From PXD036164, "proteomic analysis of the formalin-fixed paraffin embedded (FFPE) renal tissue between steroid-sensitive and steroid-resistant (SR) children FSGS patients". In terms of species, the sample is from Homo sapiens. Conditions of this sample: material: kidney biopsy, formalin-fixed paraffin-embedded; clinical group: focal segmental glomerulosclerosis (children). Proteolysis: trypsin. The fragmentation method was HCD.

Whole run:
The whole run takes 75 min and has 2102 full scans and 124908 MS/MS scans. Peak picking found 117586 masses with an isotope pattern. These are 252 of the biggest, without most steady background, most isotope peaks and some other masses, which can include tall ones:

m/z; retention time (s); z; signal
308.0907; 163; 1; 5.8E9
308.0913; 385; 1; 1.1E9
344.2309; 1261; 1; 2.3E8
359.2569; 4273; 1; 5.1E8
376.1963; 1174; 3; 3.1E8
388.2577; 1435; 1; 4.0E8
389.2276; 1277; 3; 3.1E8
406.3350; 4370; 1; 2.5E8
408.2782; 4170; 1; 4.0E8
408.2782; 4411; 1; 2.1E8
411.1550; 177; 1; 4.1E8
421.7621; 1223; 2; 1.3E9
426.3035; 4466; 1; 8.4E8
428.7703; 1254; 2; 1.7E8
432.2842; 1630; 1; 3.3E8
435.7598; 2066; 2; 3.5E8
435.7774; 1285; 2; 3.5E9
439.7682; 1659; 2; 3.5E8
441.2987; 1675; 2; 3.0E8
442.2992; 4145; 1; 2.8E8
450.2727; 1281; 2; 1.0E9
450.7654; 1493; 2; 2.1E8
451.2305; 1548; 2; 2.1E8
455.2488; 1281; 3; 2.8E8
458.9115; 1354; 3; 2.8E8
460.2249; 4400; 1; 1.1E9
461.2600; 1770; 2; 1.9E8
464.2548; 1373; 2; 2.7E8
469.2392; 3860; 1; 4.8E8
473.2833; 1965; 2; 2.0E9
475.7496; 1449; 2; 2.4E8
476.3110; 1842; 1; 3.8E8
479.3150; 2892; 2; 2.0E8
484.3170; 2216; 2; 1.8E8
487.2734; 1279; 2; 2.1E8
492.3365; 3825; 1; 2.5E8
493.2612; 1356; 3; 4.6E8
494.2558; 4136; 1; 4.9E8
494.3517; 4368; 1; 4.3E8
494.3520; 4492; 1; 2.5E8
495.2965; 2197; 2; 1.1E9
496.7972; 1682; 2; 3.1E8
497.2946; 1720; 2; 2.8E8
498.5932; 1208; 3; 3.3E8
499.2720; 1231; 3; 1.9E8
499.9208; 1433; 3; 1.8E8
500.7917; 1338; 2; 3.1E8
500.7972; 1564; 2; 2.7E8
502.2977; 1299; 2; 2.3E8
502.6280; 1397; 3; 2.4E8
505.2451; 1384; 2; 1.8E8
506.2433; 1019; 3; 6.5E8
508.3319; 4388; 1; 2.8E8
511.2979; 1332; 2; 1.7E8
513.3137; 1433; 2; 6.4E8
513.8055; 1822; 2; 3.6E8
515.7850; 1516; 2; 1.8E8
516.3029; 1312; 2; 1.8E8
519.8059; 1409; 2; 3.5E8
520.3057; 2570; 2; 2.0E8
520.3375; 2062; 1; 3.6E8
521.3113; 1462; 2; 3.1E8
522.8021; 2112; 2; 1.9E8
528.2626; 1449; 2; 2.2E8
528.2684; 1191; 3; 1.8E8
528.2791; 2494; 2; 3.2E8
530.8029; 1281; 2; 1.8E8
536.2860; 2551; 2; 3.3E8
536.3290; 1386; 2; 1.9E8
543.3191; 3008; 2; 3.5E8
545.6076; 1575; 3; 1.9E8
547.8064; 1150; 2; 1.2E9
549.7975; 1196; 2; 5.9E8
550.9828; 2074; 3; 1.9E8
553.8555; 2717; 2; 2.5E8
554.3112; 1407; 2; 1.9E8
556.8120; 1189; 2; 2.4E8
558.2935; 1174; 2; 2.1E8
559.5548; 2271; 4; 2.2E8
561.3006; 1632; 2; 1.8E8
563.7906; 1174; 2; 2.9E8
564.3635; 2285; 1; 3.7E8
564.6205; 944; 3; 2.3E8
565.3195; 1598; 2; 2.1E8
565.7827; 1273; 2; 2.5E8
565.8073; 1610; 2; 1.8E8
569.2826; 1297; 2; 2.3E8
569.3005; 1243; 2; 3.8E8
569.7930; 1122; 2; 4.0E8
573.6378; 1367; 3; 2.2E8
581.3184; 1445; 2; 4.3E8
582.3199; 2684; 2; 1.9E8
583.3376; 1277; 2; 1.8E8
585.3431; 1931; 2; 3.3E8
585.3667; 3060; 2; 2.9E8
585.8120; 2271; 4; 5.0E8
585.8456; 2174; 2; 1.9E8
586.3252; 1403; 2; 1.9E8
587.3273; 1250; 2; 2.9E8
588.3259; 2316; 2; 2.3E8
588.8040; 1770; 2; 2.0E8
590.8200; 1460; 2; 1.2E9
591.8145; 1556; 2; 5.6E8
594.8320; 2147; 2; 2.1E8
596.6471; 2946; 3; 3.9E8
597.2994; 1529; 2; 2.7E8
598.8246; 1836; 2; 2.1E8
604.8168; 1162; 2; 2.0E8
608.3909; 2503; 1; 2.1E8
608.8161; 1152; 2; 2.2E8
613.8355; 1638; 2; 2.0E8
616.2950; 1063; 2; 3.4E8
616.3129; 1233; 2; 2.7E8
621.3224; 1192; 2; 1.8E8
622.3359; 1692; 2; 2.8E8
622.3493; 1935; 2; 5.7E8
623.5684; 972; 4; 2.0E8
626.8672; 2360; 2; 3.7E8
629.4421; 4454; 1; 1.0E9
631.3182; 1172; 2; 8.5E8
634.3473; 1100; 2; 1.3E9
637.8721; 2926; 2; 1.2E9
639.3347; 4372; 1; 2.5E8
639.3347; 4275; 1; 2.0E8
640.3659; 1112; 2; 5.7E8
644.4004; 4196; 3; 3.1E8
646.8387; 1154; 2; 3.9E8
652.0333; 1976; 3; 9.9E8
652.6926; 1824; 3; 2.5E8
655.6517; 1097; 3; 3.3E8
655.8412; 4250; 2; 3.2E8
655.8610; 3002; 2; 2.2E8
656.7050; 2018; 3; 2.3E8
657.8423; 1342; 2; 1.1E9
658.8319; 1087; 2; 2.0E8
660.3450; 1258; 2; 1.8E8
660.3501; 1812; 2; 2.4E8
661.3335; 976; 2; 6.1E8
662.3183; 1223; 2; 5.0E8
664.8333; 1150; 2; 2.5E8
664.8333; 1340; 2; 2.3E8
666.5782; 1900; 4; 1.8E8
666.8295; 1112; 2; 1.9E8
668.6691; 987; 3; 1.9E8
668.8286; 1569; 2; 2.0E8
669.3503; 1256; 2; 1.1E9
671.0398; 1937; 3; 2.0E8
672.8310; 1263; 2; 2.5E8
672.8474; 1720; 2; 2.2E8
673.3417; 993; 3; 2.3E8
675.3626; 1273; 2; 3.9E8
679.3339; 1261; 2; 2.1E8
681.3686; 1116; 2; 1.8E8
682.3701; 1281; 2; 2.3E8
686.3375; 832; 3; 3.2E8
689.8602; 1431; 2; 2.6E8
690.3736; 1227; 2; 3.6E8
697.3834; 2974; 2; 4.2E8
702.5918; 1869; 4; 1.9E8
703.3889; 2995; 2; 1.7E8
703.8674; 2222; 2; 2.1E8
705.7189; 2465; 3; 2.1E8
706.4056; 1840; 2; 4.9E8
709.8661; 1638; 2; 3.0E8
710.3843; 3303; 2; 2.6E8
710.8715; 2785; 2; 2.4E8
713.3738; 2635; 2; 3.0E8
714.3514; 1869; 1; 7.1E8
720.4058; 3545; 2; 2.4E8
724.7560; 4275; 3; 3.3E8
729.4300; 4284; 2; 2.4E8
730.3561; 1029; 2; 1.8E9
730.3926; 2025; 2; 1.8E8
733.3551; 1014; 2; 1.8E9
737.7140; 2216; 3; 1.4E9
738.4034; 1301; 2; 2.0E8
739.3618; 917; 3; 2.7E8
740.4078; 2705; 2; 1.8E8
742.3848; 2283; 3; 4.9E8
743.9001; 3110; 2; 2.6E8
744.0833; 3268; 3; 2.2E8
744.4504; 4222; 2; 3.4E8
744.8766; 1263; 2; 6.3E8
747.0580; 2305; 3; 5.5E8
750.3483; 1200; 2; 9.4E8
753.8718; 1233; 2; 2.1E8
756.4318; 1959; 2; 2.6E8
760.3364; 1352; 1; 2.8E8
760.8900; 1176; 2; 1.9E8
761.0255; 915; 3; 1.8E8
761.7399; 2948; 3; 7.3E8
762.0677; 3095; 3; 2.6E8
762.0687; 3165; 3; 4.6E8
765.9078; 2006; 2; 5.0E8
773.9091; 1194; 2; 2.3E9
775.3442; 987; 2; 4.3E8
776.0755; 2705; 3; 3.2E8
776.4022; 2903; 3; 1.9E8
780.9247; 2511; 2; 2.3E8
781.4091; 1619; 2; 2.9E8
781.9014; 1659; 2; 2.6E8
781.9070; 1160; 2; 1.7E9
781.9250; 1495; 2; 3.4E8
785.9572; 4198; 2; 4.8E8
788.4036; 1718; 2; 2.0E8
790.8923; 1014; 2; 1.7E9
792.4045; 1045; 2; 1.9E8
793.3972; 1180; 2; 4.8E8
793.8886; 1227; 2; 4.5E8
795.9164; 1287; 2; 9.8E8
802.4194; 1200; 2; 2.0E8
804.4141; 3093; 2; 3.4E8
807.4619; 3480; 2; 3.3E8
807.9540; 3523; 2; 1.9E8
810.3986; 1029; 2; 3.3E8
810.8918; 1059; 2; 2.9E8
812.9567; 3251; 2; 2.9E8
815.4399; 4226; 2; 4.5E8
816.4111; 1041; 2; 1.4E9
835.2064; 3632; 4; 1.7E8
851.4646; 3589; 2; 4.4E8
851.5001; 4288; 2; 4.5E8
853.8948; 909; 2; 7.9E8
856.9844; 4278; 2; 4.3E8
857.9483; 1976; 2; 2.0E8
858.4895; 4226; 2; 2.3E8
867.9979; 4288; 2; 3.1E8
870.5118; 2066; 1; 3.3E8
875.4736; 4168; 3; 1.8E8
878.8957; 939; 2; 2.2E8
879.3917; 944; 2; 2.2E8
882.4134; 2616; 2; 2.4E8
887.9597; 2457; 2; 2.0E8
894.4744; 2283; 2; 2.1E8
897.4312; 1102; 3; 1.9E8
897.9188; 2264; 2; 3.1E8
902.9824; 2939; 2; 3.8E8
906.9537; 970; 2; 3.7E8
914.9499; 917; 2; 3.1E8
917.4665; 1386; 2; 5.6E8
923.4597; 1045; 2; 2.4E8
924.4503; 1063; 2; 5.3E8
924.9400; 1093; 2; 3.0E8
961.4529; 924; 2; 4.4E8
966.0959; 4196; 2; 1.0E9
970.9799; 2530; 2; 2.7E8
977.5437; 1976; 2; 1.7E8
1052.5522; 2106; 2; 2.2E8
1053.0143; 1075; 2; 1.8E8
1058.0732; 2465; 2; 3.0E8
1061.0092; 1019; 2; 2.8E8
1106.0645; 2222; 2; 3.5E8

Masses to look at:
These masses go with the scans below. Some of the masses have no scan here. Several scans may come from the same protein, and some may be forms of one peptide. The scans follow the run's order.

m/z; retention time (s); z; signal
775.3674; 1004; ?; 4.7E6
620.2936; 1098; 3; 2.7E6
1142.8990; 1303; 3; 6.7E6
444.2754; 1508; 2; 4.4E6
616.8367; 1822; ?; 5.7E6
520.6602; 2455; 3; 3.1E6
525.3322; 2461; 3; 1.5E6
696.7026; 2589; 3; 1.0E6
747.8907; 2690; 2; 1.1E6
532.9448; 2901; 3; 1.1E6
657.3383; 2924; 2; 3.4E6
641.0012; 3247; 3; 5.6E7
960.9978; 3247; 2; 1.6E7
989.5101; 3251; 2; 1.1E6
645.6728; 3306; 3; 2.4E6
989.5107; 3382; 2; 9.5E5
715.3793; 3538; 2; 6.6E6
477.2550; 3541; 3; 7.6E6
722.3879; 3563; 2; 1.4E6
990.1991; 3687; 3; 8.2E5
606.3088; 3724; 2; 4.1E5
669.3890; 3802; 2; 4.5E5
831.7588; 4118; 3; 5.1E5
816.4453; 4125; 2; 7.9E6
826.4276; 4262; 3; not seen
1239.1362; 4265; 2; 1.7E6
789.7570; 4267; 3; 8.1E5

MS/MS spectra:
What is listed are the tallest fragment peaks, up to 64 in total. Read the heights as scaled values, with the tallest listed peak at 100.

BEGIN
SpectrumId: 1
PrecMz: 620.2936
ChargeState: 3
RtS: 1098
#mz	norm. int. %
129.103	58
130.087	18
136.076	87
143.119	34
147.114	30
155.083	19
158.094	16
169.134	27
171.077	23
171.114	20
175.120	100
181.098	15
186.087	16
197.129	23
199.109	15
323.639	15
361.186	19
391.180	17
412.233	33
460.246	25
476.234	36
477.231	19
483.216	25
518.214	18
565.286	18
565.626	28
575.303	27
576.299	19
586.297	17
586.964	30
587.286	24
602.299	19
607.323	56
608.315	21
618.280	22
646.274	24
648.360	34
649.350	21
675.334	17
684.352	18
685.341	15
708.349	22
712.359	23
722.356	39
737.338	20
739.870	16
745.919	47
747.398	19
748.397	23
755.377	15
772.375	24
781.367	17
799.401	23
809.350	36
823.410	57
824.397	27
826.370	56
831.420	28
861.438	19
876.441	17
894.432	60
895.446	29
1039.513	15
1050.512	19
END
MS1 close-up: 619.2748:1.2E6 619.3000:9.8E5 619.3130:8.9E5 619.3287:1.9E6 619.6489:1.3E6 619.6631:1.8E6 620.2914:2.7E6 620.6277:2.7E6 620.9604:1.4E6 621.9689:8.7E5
Best match: HAHGDQYK(fo)ATDFVADR
Reliability: 90%
Lower-ranked matches: none
Peak labels: y1 at 175.120, Imm-Y at 136.076, y8 at 894.432, y7 at 823.410, y5 at 607.323, y6 at 722.356, b7 at 809.350, b8++ at 483.216, y4 at 460.246, b6 at 646.274, a6 at 618.280, y9 at 1050.512, y3 at 361.186, b5 at 518.214, y8-H2O at 876.441, y1-NH3 at 158.094, y3++ at 181.098, b6++ at 323.639

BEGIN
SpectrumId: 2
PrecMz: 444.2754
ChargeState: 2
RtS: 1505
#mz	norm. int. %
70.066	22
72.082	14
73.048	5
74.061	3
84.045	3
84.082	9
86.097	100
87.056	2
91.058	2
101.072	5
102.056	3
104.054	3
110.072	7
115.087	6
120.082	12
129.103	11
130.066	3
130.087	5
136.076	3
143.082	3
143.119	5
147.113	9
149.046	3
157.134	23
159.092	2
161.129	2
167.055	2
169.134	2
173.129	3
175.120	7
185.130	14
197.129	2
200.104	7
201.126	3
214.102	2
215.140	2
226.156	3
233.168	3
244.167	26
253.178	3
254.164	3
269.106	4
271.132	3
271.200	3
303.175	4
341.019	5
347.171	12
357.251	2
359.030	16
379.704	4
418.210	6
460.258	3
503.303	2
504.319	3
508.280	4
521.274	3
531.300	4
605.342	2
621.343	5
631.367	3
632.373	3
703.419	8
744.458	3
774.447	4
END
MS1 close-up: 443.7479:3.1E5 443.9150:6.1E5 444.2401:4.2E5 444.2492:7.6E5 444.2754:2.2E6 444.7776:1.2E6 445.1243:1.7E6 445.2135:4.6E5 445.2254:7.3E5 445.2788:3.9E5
Best match: LAAQFIPK
Reliability: 99%
Lower-ranked matches: none
Peak labels: Imm-L/I at 86.097, y2 at 244.167, a2 at 157.134, Imm-P at 70.066, b2 at 185.130, internal-AQF at 347.171, Imm-F at 120.082, y1-H2O at 129.103, y1 at 147.113, Imm-K-NH3 at 84.082, y6 at 703.419, internal-AQ at 200.104, internal-AAQF at 418.210, internal-AA-CO at 115.087, y1-NH3 at 130.087, Imm-Q at 101.072, y7 at 774.447, b5 at 531.300, Imm-Q-NH3 at 84.045, internal-AA at 143.082, y2-H2O at 226.156, y4 at 504.319, y5 at 632.373, internal-AQFI at 460.258, y3 at 357.251, a5 at 503.303

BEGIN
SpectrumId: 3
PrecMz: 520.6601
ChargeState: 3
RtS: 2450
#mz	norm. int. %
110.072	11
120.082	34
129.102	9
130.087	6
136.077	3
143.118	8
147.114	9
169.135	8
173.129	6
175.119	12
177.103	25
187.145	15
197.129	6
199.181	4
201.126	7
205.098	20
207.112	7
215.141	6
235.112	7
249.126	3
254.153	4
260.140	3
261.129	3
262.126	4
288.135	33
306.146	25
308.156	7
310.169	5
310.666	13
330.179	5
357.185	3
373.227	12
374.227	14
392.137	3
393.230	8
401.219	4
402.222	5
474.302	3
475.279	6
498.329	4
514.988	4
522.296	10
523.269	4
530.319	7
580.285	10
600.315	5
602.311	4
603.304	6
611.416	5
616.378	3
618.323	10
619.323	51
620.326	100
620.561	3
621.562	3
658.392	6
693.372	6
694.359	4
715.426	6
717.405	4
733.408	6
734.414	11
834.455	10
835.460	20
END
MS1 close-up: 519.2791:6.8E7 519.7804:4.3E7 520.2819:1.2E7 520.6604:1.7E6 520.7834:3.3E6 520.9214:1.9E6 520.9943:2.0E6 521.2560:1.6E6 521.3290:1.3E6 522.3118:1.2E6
Best match: EK(me)LILPHVDIQLK
Reliability: 30%
Lower-ranked matches: E(me)KLILPHVDIQLK (prob. 10%)
Peak labels for the first candidate: y7-NH3 at 835.460, Imm-H at 110.072, y1 at 147.114, y1-H2O at 129.102, b9++ at 530.319, y1-NH3 at 130.087, y6 at 715.426, y8++ at 475.279, b5 at 611.416, b4 at 498.329, b2-H2O at 254.153, precursor-NH3+++ at 514.988, y5 at 616.378

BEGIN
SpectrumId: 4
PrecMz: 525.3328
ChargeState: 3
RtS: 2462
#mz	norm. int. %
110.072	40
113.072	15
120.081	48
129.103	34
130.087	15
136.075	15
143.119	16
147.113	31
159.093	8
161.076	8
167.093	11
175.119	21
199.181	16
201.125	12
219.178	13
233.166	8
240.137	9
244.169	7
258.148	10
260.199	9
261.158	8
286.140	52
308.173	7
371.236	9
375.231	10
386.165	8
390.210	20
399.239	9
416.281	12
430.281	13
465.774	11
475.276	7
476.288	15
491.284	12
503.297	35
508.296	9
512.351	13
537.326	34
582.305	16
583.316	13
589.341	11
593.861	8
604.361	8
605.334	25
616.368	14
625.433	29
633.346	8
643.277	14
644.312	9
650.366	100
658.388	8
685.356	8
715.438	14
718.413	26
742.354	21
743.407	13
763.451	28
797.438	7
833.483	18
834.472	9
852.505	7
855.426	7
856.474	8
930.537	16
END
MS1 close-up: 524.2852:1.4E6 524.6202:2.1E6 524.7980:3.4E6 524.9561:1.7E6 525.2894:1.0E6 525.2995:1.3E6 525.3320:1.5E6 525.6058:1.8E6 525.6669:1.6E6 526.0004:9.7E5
Best match: E(me)K(me)LILPHVDIQLK
Reliability: 85%
Lower-ranked matches: none
Peak labels: Imm-H at 110.072, y1-H2O at 129.103, b9++ at 537.326, y1 at 147.113, b5 at 625.433, y1-NH3 at 130.087, y6 at 715.438, y5 at 616.368, b7++ at 430.281, b4 at 512.351, y3-NH3 at 371.236, y7-H2O at 834.472, y2 at 260.199, b10++ at 593.861, y7 at 852.505, y8++ at 475.276

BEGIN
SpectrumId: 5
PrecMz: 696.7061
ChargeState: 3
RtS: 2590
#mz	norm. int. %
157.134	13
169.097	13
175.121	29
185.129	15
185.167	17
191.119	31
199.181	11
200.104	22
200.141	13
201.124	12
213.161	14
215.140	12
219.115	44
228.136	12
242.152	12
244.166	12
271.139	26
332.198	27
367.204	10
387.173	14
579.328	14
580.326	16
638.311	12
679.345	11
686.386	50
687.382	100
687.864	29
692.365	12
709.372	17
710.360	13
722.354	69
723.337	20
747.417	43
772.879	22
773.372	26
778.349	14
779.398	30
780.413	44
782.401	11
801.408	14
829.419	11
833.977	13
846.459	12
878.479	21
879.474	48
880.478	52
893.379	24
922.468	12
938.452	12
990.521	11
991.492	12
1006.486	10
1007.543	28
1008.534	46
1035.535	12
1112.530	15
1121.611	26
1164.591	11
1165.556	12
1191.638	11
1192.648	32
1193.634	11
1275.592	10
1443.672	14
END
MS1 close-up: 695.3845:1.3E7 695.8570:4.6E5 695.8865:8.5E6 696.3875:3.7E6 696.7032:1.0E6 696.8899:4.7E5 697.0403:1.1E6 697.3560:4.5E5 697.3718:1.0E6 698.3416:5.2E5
Best match: AFIVLTPAYSSHDPEALTR
Reliability: 99%
Lower-ranked matches: none
Peak labels: y13++ at 722.354, y6 at 686.386, b2 at 219.115, a2 at 191.119, y1 at 175.121, b3 at 332.198, y14++ at 772.879, y10 at 1112.530, y13 at 1443.672, y7 at 801.408, y11++ at 638.311, y8 at 938.452, y15++ at 829.419, y11 at 1275.592

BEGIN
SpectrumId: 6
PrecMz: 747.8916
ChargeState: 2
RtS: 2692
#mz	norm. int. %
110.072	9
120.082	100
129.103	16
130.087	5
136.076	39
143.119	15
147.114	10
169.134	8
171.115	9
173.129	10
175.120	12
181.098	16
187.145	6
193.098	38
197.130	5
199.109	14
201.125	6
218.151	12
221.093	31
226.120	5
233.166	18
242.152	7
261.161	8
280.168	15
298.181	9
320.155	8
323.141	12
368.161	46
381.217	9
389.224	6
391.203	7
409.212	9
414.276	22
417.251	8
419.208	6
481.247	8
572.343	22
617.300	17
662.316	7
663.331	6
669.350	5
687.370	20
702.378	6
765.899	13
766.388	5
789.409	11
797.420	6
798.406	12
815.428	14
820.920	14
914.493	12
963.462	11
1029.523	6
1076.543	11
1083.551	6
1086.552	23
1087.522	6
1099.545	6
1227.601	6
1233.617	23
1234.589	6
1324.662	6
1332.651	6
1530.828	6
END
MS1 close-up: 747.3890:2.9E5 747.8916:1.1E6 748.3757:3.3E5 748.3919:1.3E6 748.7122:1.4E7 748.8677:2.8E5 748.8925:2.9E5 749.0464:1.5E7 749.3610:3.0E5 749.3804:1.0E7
Best match: (cam)-IPQAVIDEFYSR
Reliability: 35%
Lower-ranked matches: FLQC(cam)SRRQWGR as its M+1 isotope (prob. 10%)
Peak labels for the first candidate: Imm-F at 120.082, Imm-Y at 136.076, b10 at 1233.617, a1 at 143.119, y1 at 175.120, b1 at 171.115, y11 at 1324.662, y10 at 1227.601, y9 at 1099.545

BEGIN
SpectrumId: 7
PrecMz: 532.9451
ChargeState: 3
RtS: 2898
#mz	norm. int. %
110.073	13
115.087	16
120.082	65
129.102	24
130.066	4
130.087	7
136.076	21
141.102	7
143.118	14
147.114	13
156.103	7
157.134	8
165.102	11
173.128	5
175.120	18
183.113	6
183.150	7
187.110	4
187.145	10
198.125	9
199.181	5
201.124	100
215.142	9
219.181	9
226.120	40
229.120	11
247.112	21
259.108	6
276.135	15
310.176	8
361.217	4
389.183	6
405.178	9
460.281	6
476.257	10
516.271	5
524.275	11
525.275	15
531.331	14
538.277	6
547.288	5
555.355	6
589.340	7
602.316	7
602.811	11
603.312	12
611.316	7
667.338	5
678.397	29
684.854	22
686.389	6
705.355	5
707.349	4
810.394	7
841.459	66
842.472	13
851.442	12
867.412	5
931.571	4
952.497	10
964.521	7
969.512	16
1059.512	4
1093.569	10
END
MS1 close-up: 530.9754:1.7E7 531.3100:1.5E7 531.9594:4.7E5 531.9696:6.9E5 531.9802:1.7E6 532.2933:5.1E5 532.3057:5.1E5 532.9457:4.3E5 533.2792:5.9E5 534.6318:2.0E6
Best match: DIFQEIFDK(me)HYK
Reliability: 85%
Lower-ranked matches: none
Peak labels: a2 at 201.124, Imm-F at 120.082, y1-H2O at 129.102, y10++ at 684.854, Imm-Y at 136.076, y1 at 147.114, Imm-H at 110.073, y9-NH3++ isotope at 603.312, y6 at 851.442, y9-NH3++ at 602.811, b2 at 229.120, y8 at 1093.569, internal-FQE at 405.178, y2 at 310.176, y9++ at 611.316, y4 at 589.340, y1-NH3 at 130.087, y7 at 964.521, y9-H2O++ at 602.316, y8-H2O++ at 538.277, y8++ at 547.288

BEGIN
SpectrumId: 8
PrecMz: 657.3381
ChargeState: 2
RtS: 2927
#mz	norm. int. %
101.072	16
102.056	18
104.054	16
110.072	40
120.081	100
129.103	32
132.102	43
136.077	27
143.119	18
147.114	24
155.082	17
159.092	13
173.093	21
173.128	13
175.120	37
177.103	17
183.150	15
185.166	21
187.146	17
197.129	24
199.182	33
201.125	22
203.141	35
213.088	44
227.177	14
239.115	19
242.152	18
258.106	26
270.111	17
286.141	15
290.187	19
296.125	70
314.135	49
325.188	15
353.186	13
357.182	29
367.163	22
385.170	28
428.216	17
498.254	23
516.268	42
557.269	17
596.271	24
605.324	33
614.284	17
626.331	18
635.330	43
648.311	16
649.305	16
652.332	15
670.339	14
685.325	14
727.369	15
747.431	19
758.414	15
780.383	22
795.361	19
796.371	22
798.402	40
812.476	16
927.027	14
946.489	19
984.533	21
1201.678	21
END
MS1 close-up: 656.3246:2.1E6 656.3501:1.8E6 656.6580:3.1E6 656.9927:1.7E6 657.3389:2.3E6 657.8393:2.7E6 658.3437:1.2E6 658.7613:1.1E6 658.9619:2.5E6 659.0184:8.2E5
Best match: EGALQDLAPDTAL
Reliability: 99%
Lower-ranked matches: none
Peak labels: internal-PDT-H2O at 296.125, internal-PDT at 314.135, y1 at 132.102, y5 at 516.268, b8 at 798.402, y2 at 203.141, internal-APDT at 385.170, b3 at 258.106, b6-H2O at 596.271, y5-H2O at 498.254, b8-H2O at 780.383, internal-GAL at 242.152, a1 at 102.056, internal-ALQD at 428.216, b6 at 614.284, Imm-Q at 101.072, b7 at 727.369, b4-H2O at 353.186

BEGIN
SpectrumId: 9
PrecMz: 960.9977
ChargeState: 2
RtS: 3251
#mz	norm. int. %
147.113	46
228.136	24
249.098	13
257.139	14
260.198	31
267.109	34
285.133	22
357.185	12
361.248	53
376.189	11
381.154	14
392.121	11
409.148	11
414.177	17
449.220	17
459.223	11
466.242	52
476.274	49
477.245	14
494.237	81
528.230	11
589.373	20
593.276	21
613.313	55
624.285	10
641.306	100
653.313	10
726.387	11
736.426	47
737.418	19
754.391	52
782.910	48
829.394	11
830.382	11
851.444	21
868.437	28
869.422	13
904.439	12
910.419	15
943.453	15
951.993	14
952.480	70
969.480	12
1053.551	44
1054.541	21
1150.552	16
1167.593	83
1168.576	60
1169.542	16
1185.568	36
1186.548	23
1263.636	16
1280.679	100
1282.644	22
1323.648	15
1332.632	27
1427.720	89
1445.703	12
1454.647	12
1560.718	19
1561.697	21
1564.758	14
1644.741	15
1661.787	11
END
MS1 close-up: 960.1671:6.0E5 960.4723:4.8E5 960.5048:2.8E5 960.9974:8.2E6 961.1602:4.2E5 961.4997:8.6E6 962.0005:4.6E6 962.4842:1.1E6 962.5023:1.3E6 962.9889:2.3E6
Best match: LNEHFLNTTDFLDTIK
Reliability: 99%
Lower-ranked matches: none
Peak labels: y11 at 1280.679, b5 at 641.306, y10 at 1167.593, b4 at 494.237, a5 at 613.313, y3 at 361.248, a4 at 466.242, b6 at 754.391, y4 at 476.274, y13++ at 782.910, y6 at 736.426, y1 at 147.113, y9 at 1053.551, b10 at 1185.568, internal-EH at 267.109, y2 at 260.198, b7 at 868.437, b11 at 1332.632, b2 at 228.136, internal-HF at 285.133, y7 at 851.444, b10++ at 593.276, b13 at 1560.718, internal-EHF at 414.177, y10-NH3 at 1150.552, y11-NH3 at 1263.636, b14-NH3 at 1644.741, internal-NEH at 381.154, internal-HF-CO at 257.139, precursor-H2O++ at 951.993, internal-EH-H2O at 249.098, b8 at 969.480, b12 at 1445.703, y15++ at 904.439, b14 at 1661.787, internal-DFL at 376.189, b5-NH3 at 624.285

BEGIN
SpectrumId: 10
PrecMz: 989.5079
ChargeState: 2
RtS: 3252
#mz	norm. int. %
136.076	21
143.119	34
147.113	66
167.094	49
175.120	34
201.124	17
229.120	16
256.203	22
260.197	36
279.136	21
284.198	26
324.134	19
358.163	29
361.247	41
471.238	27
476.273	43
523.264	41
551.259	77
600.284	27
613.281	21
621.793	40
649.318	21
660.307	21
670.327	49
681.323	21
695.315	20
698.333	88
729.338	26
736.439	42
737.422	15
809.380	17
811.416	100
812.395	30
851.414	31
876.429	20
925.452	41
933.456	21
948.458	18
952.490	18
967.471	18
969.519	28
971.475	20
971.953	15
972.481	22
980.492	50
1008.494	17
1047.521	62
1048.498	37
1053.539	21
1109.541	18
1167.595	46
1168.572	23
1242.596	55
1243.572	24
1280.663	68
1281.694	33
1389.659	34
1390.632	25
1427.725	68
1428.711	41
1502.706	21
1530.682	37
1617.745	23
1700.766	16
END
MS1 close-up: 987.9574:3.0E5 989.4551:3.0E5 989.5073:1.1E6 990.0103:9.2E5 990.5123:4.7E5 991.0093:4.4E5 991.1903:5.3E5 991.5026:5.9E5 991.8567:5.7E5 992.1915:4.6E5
Compared with scan 9, the neutral mass is about 57.02 Da heavier. Shared peaks include scan 9's y1, y2, y3, y4, y6, y9, y10 and y11. Moved by the same mass: scan 9's b4 to 551.259, b5 to 698.333, b6 to 811.416, b7 to 925.452, b10 to 1242.596.
Best match: LNEH(cam)FLNTTDFLDTIK
Reliability: 55%
Lower-ranked matches: (cam)-LNEHFLNTTDFLDTIK (prob. 10%); LNE(cam)HFLNTTDFLDTIK (prob. 5%)
Peak labels for the first candidate: b6 at 811.416, b5 at 698.333, b4 at 551.259, y11 at 1280.663, y12 at 1427.725, y1 at 147.113, b10 at 1242.596, precursor-H2O++ at 980.492, y10 at 1167.595, y4 at 476.273, y6 at 736.439, b7 at 925.452, y3 at 361.247, a4 at 523.264, b10++ at 621.793, y2 at 260.197, b11 at 1389.659, b13 at 1617.745, y9 at 1053.539, b12 at 1502.706, b10-NH3++ at 613.281, b11++ at 695.315, internal-EH(cam) at 324.134, y8 at 952.490, b9-H2O at 1109.541, b8-H2O at 1008.494, internal-LD-CO at 201.124, b13++ at 809.380, b14-H2O at 1700.766, internal-LD at 229.120

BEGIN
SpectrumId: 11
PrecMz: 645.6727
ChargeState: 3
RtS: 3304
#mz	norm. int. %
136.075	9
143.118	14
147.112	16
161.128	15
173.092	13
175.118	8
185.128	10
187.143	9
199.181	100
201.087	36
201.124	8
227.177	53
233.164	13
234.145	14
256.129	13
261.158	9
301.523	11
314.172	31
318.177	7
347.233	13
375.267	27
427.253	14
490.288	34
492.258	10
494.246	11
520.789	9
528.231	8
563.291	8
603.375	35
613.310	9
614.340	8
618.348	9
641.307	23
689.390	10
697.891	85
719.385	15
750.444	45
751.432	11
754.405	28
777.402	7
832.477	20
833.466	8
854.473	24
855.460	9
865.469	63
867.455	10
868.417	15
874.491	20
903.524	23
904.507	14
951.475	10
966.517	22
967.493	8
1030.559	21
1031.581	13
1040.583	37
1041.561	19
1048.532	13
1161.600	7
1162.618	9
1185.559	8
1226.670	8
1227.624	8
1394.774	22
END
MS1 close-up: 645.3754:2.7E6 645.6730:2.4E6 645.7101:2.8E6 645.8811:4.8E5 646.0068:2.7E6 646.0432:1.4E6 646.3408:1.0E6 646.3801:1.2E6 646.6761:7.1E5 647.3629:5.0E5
Best match: none found

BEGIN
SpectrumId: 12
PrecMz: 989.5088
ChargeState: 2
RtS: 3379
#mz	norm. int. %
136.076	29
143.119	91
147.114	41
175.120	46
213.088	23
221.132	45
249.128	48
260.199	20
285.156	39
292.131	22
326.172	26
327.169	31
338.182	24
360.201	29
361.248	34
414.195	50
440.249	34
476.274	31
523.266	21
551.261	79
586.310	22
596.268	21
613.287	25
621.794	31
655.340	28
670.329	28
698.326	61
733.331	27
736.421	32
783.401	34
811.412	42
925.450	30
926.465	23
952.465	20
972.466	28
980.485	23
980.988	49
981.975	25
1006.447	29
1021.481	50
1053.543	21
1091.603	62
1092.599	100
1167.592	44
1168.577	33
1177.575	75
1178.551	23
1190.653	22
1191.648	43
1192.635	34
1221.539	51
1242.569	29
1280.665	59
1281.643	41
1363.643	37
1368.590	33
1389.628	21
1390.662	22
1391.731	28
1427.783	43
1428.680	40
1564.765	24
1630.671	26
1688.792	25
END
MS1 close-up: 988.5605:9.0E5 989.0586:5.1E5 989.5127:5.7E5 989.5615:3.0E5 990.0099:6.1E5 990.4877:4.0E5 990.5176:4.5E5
Relative to scan 9, the neutral mass is about 57.02 Da heavier. Recurring here: scan 9's y1, y2, y3, y4, y6, y9, y10 and y11. Moved by the same mass: that scan's b2 to 285.156, b4 to 551.261, b5 to 698.326, b6 to 811.412, b7 to 925.450.
Best match: (cam)-LNEHFLNTTDFLDTIK
Reliability: 75%
Lower-ranked matches: none
Peak labels: a1 at 143.119, b4 at 551.261, b5 at 698.326, y11 at 1280.665, b3 at 414.195, precursor-NH3++ at 980.988, y10 at 1167.592, b6 at 811.412, y1 at 147.114, b2 at 285.156, y3 at 361.248, y6 at 736.421, y4 at 476.274, b10++ at 621.794, b7 at 925.450, b10 at 1242.569, a5 at 670.329, b10-NH3++ at 613.287, precursor-H2O++ at 980.485, a4 at 523.266, b11 at 1389.628, y9 at 1053.543, y2 at 260.199

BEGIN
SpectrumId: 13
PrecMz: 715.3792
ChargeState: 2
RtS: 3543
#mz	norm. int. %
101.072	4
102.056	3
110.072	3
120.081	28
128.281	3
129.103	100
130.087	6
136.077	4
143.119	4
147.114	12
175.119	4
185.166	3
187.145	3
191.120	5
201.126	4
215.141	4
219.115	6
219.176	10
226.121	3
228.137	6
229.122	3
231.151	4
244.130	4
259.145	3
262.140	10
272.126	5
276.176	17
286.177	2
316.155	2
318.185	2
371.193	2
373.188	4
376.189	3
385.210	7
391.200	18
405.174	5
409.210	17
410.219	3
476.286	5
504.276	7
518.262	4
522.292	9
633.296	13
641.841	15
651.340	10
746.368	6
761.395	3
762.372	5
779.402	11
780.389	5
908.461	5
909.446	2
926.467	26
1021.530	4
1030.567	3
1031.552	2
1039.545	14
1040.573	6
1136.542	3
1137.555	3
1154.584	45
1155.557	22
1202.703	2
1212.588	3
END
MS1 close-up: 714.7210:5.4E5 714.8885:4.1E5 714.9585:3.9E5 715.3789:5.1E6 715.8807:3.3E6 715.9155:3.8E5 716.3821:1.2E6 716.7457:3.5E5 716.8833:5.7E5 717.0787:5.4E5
Best match: FKDIFQEIFDK
Reliability: 99%
Lower-ranked matches: none
Peak labels: y1-H2O at 129.103, y9 at 1154.584, Imm-F at 120.081, y7 at 926.467, b3 at 391.200, y3 at 409.210, y10++ at 641.841, y8 at 1039.545, y1 at 147.114, b6 at 779.402, b5 at 651.340, y2 at 262.140, y4 at 522.292, b4 at 504.276, y1-NH3 at 130.087, b6-NH3 at 762.372, a4 at 476.286, b7 at 908.461, internal-IFQE at 518.262, y2-H2O at 244.130, Imm-Q at 101.072, b3-H2O at 373.188, b8 at 1021.530, y9-NH3 at 1137.555, b6-H2O at 761.395, b2-NH3 at 259.145, y9-H2O at 1136.542, internal-DIF at 376.189, Imm-E at 102.056, internal-QEI at 371.193, y7-NH3 at 909.446

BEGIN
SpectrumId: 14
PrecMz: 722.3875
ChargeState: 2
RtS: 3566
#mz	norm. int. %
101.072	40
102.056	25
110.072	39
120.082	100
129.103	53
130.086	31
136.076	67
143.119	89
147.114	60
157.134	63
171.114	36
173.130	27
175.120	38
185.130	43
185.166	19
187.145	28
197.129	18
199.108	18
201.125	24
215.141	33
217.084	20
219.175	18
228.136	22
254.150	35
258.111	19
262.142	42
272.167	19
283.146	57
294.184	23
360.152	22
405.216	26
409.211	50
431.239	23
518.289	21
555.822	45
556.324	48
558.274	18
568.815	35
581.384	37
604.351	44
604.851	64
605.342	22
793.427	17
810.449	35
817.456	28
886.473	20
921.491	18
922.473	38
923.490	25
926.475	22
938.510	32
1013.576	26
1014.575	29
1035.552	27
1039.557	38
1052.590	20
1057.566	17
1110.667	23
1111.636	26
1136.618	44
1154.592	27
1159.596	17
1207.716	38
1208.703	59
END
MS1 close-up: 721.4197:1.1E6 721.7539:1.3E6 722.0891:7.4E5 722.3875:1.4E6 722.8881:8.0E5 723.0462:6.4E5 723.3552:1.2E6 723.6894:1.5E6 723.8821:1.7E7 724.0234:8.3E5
Relative to scan 13, the neutral mass is about 14.02 Da heavier. Shared peaks include scan 13's y1, y2, y3, y7, y8 and y9. Shifted by that mass: that scan's b3 to 405.216, b4 to 518.289, b6 to 793.427, b7 to 922.473, b8 to 1035.552.
Best match: FK(me)DIFQEIFDK
Reliability: 85%
Lower-ranked matches: none
Peak labels: Imm-F at 120.082, y1 at 147.114, y1-H2O at 129.103, y3 at 409.211, y2 at 262.142, Imm-Q at 101.072, b7 at 922.473, y8 at 1039.557, y1-NH3 at 130.086, b8 at 1035.552, y9 at 1154.592, b3 at 405.216, Imm-E at 102.056, y7 at 926.475, b4 at 518.289, b6 at 793.427

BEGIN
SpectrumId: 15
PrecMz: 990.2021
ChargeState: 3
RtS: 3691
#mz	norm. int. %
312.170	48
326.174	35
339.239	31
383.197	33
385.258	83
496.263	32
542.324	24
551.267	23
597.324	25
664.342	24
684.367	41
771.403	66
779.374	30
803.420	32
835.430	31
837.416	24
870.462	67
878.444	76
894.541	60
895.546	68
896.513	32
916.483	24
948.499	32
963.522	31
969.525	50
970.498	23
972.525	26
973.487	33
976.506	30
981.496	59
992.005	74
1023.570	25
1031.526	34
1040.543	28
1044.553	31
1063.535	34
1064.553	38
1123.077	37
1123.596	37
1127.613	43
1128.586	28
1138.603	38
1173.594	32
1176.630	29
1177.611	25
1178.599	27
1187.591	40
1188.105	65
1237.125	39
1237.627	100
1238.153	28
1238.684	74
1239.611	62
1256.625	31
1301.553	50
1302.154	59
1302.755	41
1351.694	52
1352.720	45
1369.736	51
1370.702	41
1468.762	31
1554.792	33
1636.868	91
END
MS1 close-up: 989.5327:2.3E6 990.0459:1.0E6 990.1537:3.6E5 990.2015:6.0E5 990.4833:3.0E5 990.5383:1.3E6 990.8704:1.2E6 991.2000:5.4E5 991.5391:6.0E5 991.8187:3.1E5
Best match: IGPVEVESALAEHPAVLESAVVSSPDPIR
Reliability: 90%
Lower-ranked matches: none
Peak labels: y24++ isotope at 1237.627, y16 at 1636.868, y3 at 385.258, y8 at 870.462, y7 at 771.403, y12-NH3 at 1239.611, y13-H2O at 1351.694, y13 at 1369.736, y9 at 969.525, y13-NH3 at 1352.720, y11 at 1127.613, y6 at 684.367, y23++ at 1187.591, y24++ at 1237.125, y22++ at 1123.077, y12 at 1256.625, y14 at 1468.762, y23-H2O++ at 1178.599, y5 at 597.324, b12-H2O at 1177.611

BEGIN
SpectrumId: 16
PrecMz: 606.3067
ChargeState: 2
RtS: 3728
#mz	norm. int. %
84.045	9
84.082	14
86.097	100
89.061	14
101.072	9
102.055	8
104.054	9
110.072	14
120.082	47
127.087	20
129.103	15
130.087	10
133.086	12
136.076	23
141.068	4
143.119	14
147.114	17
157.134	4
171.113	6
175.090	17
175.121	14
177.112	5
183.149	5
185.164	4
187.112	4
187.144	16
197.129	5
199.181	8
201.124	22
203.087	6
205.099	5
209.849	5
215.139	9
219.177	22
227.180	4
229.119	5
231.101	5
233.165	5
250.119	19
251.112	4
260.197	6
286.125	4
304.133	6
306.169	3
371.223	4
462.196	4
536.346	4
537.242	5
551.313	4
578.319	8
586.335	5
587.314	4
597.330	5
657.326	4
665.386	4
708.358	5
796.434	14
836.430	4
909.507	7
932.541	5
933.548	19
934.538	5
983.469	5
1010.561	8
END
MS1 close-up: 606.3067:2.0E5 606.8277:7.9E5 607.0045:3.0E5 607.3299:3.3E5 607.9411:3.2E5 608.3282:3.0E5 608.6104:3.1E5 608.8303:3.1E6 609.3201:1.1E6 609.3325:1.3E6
Best match: DIFQE(cam)IFDK
Reliability: 30%
Lower-ranked matches: DIFQEIFD(cam)K (prob. 30%)
Peak labels for the first candidate: Imm-L/I at 86.097, Imm-F at 120.082, a2 at 201.124, y1 at 147.114, y1-H2O at 129.103, Imm-K-NH3 at 84.082, y1-NH3 at 130.087, Imm-Q at 101.072, Imm-Q-NH3 at 84.045, b2 at 229.119, y5 at 708.358, y7 at 983.469, y6 at 836.430, internal-FQE(cam) at 462.196

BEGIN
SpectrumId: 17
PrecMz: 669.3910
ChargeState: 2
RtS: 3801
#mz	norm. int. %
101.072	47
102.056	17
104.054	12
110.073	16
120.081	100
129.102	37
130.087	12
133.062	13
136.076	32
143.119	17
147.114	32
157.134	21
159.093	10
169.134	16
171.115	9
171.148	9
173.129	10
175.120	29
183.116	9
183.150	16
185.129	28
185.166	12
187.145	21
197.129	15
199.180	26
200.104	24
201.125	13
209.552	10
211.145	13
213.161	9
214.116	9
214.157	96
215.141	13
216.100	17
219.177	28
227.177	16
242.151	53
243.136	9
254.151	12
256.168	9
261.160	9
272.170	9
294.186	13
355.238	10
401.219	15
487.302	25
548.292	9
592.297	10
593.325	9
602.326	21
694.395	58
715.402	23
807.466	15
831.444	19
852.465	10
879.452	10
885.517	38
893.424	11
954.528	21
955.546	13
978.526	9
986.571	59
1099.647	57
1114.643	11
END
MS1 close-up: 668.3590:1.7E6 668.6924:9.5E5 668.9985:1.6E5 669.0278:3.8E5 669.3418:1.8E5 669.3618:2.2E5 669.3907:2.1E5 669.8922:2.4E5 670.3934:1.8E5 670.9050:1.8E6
Relative to scan 2, the neutral mass is about 450.23 Da heavier. Recurring here: that scan's b2 and y1. Shifted by that mass: that scan's y2 to 694.395 (y5 here), y3 to 807.466 (y6 here).
Best match: LAAQFIPK(fo)FFK
Reliability: 90%
Lower-ranked matches: none
Peak labels: Imm-F at 120.081, y5 at 694.395, Imm-Q at 101.072, y1-H2O at 129.102, y1 at 147.114, b2 at 185.129, y7 at 954.528, a2 at 157.134, internal-PK(fo)F at 401.219, y6 at 807.466, y2 at 294.186, y1-NH3 at 130.087, internal-PK(fo)FF at 548.292, b3 at 256.168

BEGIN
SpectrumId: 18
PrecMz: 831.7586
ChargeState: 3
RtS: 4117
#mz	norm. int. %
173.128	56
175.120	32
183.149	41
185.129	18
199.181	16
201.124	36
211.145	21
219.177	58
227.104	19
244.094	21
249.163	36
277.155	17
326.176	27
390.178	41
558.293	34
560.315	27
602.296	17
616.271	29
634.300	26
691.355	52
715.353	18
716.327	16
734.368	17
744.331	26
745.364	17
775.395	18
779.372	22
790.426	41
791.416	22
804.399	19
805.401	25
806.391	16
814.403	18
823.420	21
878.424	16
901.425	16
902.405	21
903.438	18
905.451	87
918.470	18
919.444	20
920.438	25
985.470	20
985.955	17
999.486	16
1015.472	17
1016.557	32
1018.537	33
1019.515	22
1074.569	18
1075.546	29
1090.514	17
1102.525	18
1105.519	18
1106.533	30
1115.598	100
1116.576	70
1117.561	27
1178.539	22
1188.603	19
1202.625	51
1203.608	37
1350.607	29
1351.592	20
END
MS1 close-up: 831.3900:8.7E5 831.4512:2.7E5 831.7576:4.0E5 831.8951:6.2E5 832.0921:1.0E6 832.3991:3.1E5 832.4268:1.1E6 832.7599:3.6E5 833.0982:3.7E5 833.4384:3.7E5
Best match: IYPEEM(ox)IQTGISPIDVMNSIAR
Reliability: 90%
Lower-ranked matches: none
Peak labels: y10 at 1115.598, y8 at 905.451, y6 at 691.355, y11 at 1202.625, y7 at 790.426, a2 at 249.163, y10++ at 558.293, y9 at 1018.537, y1 at 175.120, y5 at 560.315, b10 at 1178.539, b2 at 277.155

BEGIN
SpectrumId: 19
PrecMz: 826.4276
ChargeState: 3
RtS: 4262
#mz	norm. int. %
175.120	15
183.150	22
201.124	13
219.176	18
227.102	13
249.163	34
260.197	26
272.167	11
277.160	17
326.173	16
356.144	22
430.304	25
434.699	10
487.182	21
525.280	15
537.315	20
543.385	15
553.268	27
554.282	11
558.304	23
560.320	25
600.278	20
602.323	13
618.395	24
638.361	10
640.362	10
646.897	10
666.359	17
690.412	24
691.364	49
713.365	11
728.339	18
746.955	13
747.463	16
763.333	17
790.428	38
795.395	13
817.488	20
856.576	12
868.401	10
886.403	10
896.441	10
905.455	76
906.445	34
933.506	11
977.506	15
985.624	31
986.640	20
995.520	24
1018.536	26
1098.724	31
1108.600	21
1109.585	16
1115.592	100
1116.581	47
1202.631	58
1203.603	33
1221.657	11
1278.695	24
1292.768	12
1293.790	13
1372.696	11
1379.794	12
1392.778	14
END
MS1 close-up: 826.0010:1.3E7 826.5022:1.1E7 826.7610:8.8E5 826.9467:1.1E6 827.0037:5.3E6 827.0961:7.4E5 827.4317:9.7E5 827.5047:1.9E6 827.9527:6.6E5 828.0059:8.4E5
Relative to scan 18, the neutral mass is about 15.99 Da lighter. The peaks in common include that scan's y5, y6, y7, y8, y9, y10, y10++ and y11.
Best match: IYPEEMIQTGISPIDVMNSIAR
Reliability: 90%
Lower-ranked matches: none
Peak labels: y10 at 1115.592, y8 at 905.455, y11 at 1202.631, y6 at 691.364, y7 at 790.428, a2 at 249.163, y9 at 1018.536, y5 at 560.320, y10++ at 558.304, internal-PEE at 356.144, internal-PEEMI at 600.278, b6 at 763.333, b2 at 277.160, internal-PID at 326.173, y1 at 175.120
Probable co-eluting peptide: SALSGHLETVILGLLK, charge 2, m/z 826.00; its peaks: y2 at 260.197, y4 at 430.304, b7 at 666.359, b10 at 995.520, y10 at 1098.724, b11 at 1108.600

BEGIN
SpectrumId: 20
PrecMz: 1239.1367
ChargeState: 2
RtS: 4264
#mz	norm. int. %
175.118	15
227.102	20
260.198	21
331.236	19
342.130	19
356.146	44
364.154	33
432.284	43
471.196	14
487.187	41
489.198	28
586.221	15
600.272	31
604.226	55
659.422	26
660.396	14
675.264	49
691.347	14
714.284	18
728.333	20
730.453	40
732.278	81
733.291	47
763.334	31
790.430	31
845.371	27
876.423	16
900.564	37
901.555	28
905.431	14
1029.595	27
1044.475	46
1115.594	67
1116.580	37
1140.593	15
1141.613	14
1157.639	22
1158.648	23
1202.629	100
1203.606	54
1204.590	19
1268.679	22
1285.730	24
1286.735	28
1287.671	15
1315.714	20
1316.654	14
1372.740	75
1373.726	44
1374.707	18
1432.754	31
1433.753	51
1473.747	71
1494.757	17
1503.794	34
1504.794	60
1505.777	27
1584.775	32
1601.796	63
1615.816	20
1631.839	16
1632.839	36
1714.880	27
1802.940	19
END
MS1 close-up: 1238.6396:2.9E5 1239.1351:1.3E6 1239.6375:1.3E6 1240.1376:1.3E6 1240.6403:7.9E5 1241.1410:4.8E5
The same neutral mass as scan 19, at another charge and at about the same time. The peaks in common include scan 19's b6, y1, y6, y7, y10 and y11.
Best match: IYPEEMIQTGISPIDVMNSIAR
Reliability: 90%
Lower-ranked matches: none
Peak labels: y11 at 1202.629, y13 at 1372.740, y10 at 1115.594, internal-PEE at 356.146, internal-PEEM at 487.187, internal-PEEMI at 600.272, y7 at 790.430, b6 at 763.334, internal-PEEMIQ at 728.333, y12 at 1315.714, b7 at 876.423, y1 at 175.118, y6 at 691.347

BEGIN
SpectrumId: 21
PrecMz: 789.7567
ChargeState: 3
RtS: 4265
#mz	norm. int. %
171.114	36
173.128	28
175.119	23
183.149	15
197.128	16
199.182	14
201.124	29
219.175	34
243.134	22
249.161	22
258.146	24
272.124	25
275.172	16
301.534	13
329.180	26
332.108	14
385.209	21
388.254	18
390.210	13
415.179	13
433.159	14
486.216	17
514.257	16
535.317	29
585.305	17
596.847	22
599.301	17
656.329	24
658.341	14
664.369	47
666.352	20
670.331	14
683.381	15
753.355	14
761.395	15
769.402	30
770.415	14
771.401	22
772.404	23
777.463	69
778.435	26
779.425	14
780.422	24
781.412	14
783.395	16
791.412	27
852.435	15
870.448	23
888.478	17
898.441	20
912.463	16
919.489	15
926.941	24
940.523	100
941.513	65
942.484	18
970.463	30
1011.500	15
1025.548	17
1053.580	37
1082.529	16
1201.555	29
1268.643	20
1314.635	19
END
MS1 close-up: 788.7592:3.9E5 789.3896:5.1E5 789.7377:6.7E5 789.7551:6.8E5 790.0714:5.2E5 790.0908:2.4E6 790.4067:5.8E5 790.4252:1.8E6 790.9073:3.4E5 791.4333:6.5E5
Best match: AVVGEEALTSEDLLYLEFLQK
Reliability: 99%
Lower-ranked matches: none
Peak labels: y7 at 940.523, y6 at 777.463, y5 at 664.369, y8 at 1053.580, b2 at 171.114, b8 at 769.402, b12 at 1201.555, y4 at 535.317, y13-NH3++ at 791.412, b7 at 656.329, y2-NH3 at 258.146, b9 at 870.448, internal-VVGE at 385.209, b13 at 1314.635, y3 at 388.254, y2 at 275.172, b9-H2O at 852.435, internal-SED at 332.108, internal-VGEE at 415.179

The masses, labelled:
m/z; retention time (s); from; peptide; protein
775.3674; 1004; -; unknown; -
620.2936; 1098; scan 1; HAHGDQYK(fo)ATDFVADR; IDH2
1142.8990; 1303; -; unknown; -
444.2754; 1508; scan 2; LAAQFIPK; API5
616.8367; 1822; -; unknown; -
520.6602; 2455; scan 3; EK(me)LILPHVDIQLK (only a guess); IDH2, if the peptide is right
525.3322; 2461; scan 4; E(me)K(me)LILPHVDIQLK; IDH2
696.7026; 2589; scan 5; AFIVLTPAYSSHDPEALTR; ACSM5
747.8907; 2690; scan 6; (cam)-IPQAVIDEFYSR (only a guess); ATP6V1B1, if the peptide is right
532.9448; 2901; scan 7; DIFQEIFDK(me)HYK; IDH2
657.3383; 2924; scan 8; EGALQDLAPDTAL; ATP6V1B1
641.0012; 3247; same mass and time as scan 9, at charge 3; LNEHFLNTTDFLDTIK; IDH2
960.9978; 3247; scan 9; LNEHFLNTTDFLDTIK; IDH2
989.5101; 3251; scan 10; LNEH(cam)FLNTTDFLDTIK (uncertain); IDH2, if the peptide is right
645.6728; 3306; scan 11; unknown; -
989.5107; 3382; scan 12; (cam)-LNEHFLNTTDFLDTIK (uncertain); IDH2, if the peptide is right
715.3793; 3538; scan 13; FKDIFQEIFDK; IDH2
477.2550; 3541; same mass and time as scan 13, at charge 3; FKDIFQEIFDK; IDH2
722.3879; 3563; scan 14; FK(me)DIFQEIFDK; IDH2
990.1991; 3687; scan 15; IGPVEVESALAEHPAVLESAVVSSPDPIR; ACSM5
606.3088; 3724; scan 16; DIFQE(cam)IFDK (only a guess); IDH2, if the peptide is right
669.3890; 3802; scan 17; LAAQFIPK(fo)FFK; API5
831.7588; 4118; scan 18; IYPEEM(ox)IQTGISPIDVMNSIAR; ATP6V1B1
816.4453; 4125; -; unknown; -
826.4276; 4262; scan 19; IYPEEMIQTGISPIDVMNSIAR; ATP6V1B1
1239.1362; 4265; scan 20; IYPEEMIQTGISPIDVMNSIAR; ATP6V1B1
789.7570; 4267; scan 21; AVVGEEALTSEDLLYLEFLQK; ATP6V1B1

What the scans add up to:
- Scans 1, 4, 7, 9, 13 and 14: 5 peptides of Isocitrate dehydrogenase [NADP], mitochondrial (IDH2, P48735). These scans cover residues 68-80, 173-188, 262-275 and 427-442 of its 452 residues. Scans 3, 10, 12 and 16 may belong here too.
- Scans 2 and 17: 2 peptides of Apoptosis inhibitor 5 (API5, Q9BZZ5). These scans cover residues 44-54 of its 524 residues.
- Scans 5 and 15: 2 peptides of Acyl-coenzyme A synthetase ACSM5, mitochondrial (ACSM5, Q6NUN0). These scans cover residues 482-510 and 516-534 of its 579 residues.
- Scans 8, 18, 19, 20 and 21: 3 peptides of V-type proton ATPase subunit B, kidney isoform (ATP6V1B1, P15313). These scans cover residues 158-179, 431-451 and 501-513 of its 513 residues. Scan 6 may belong here too.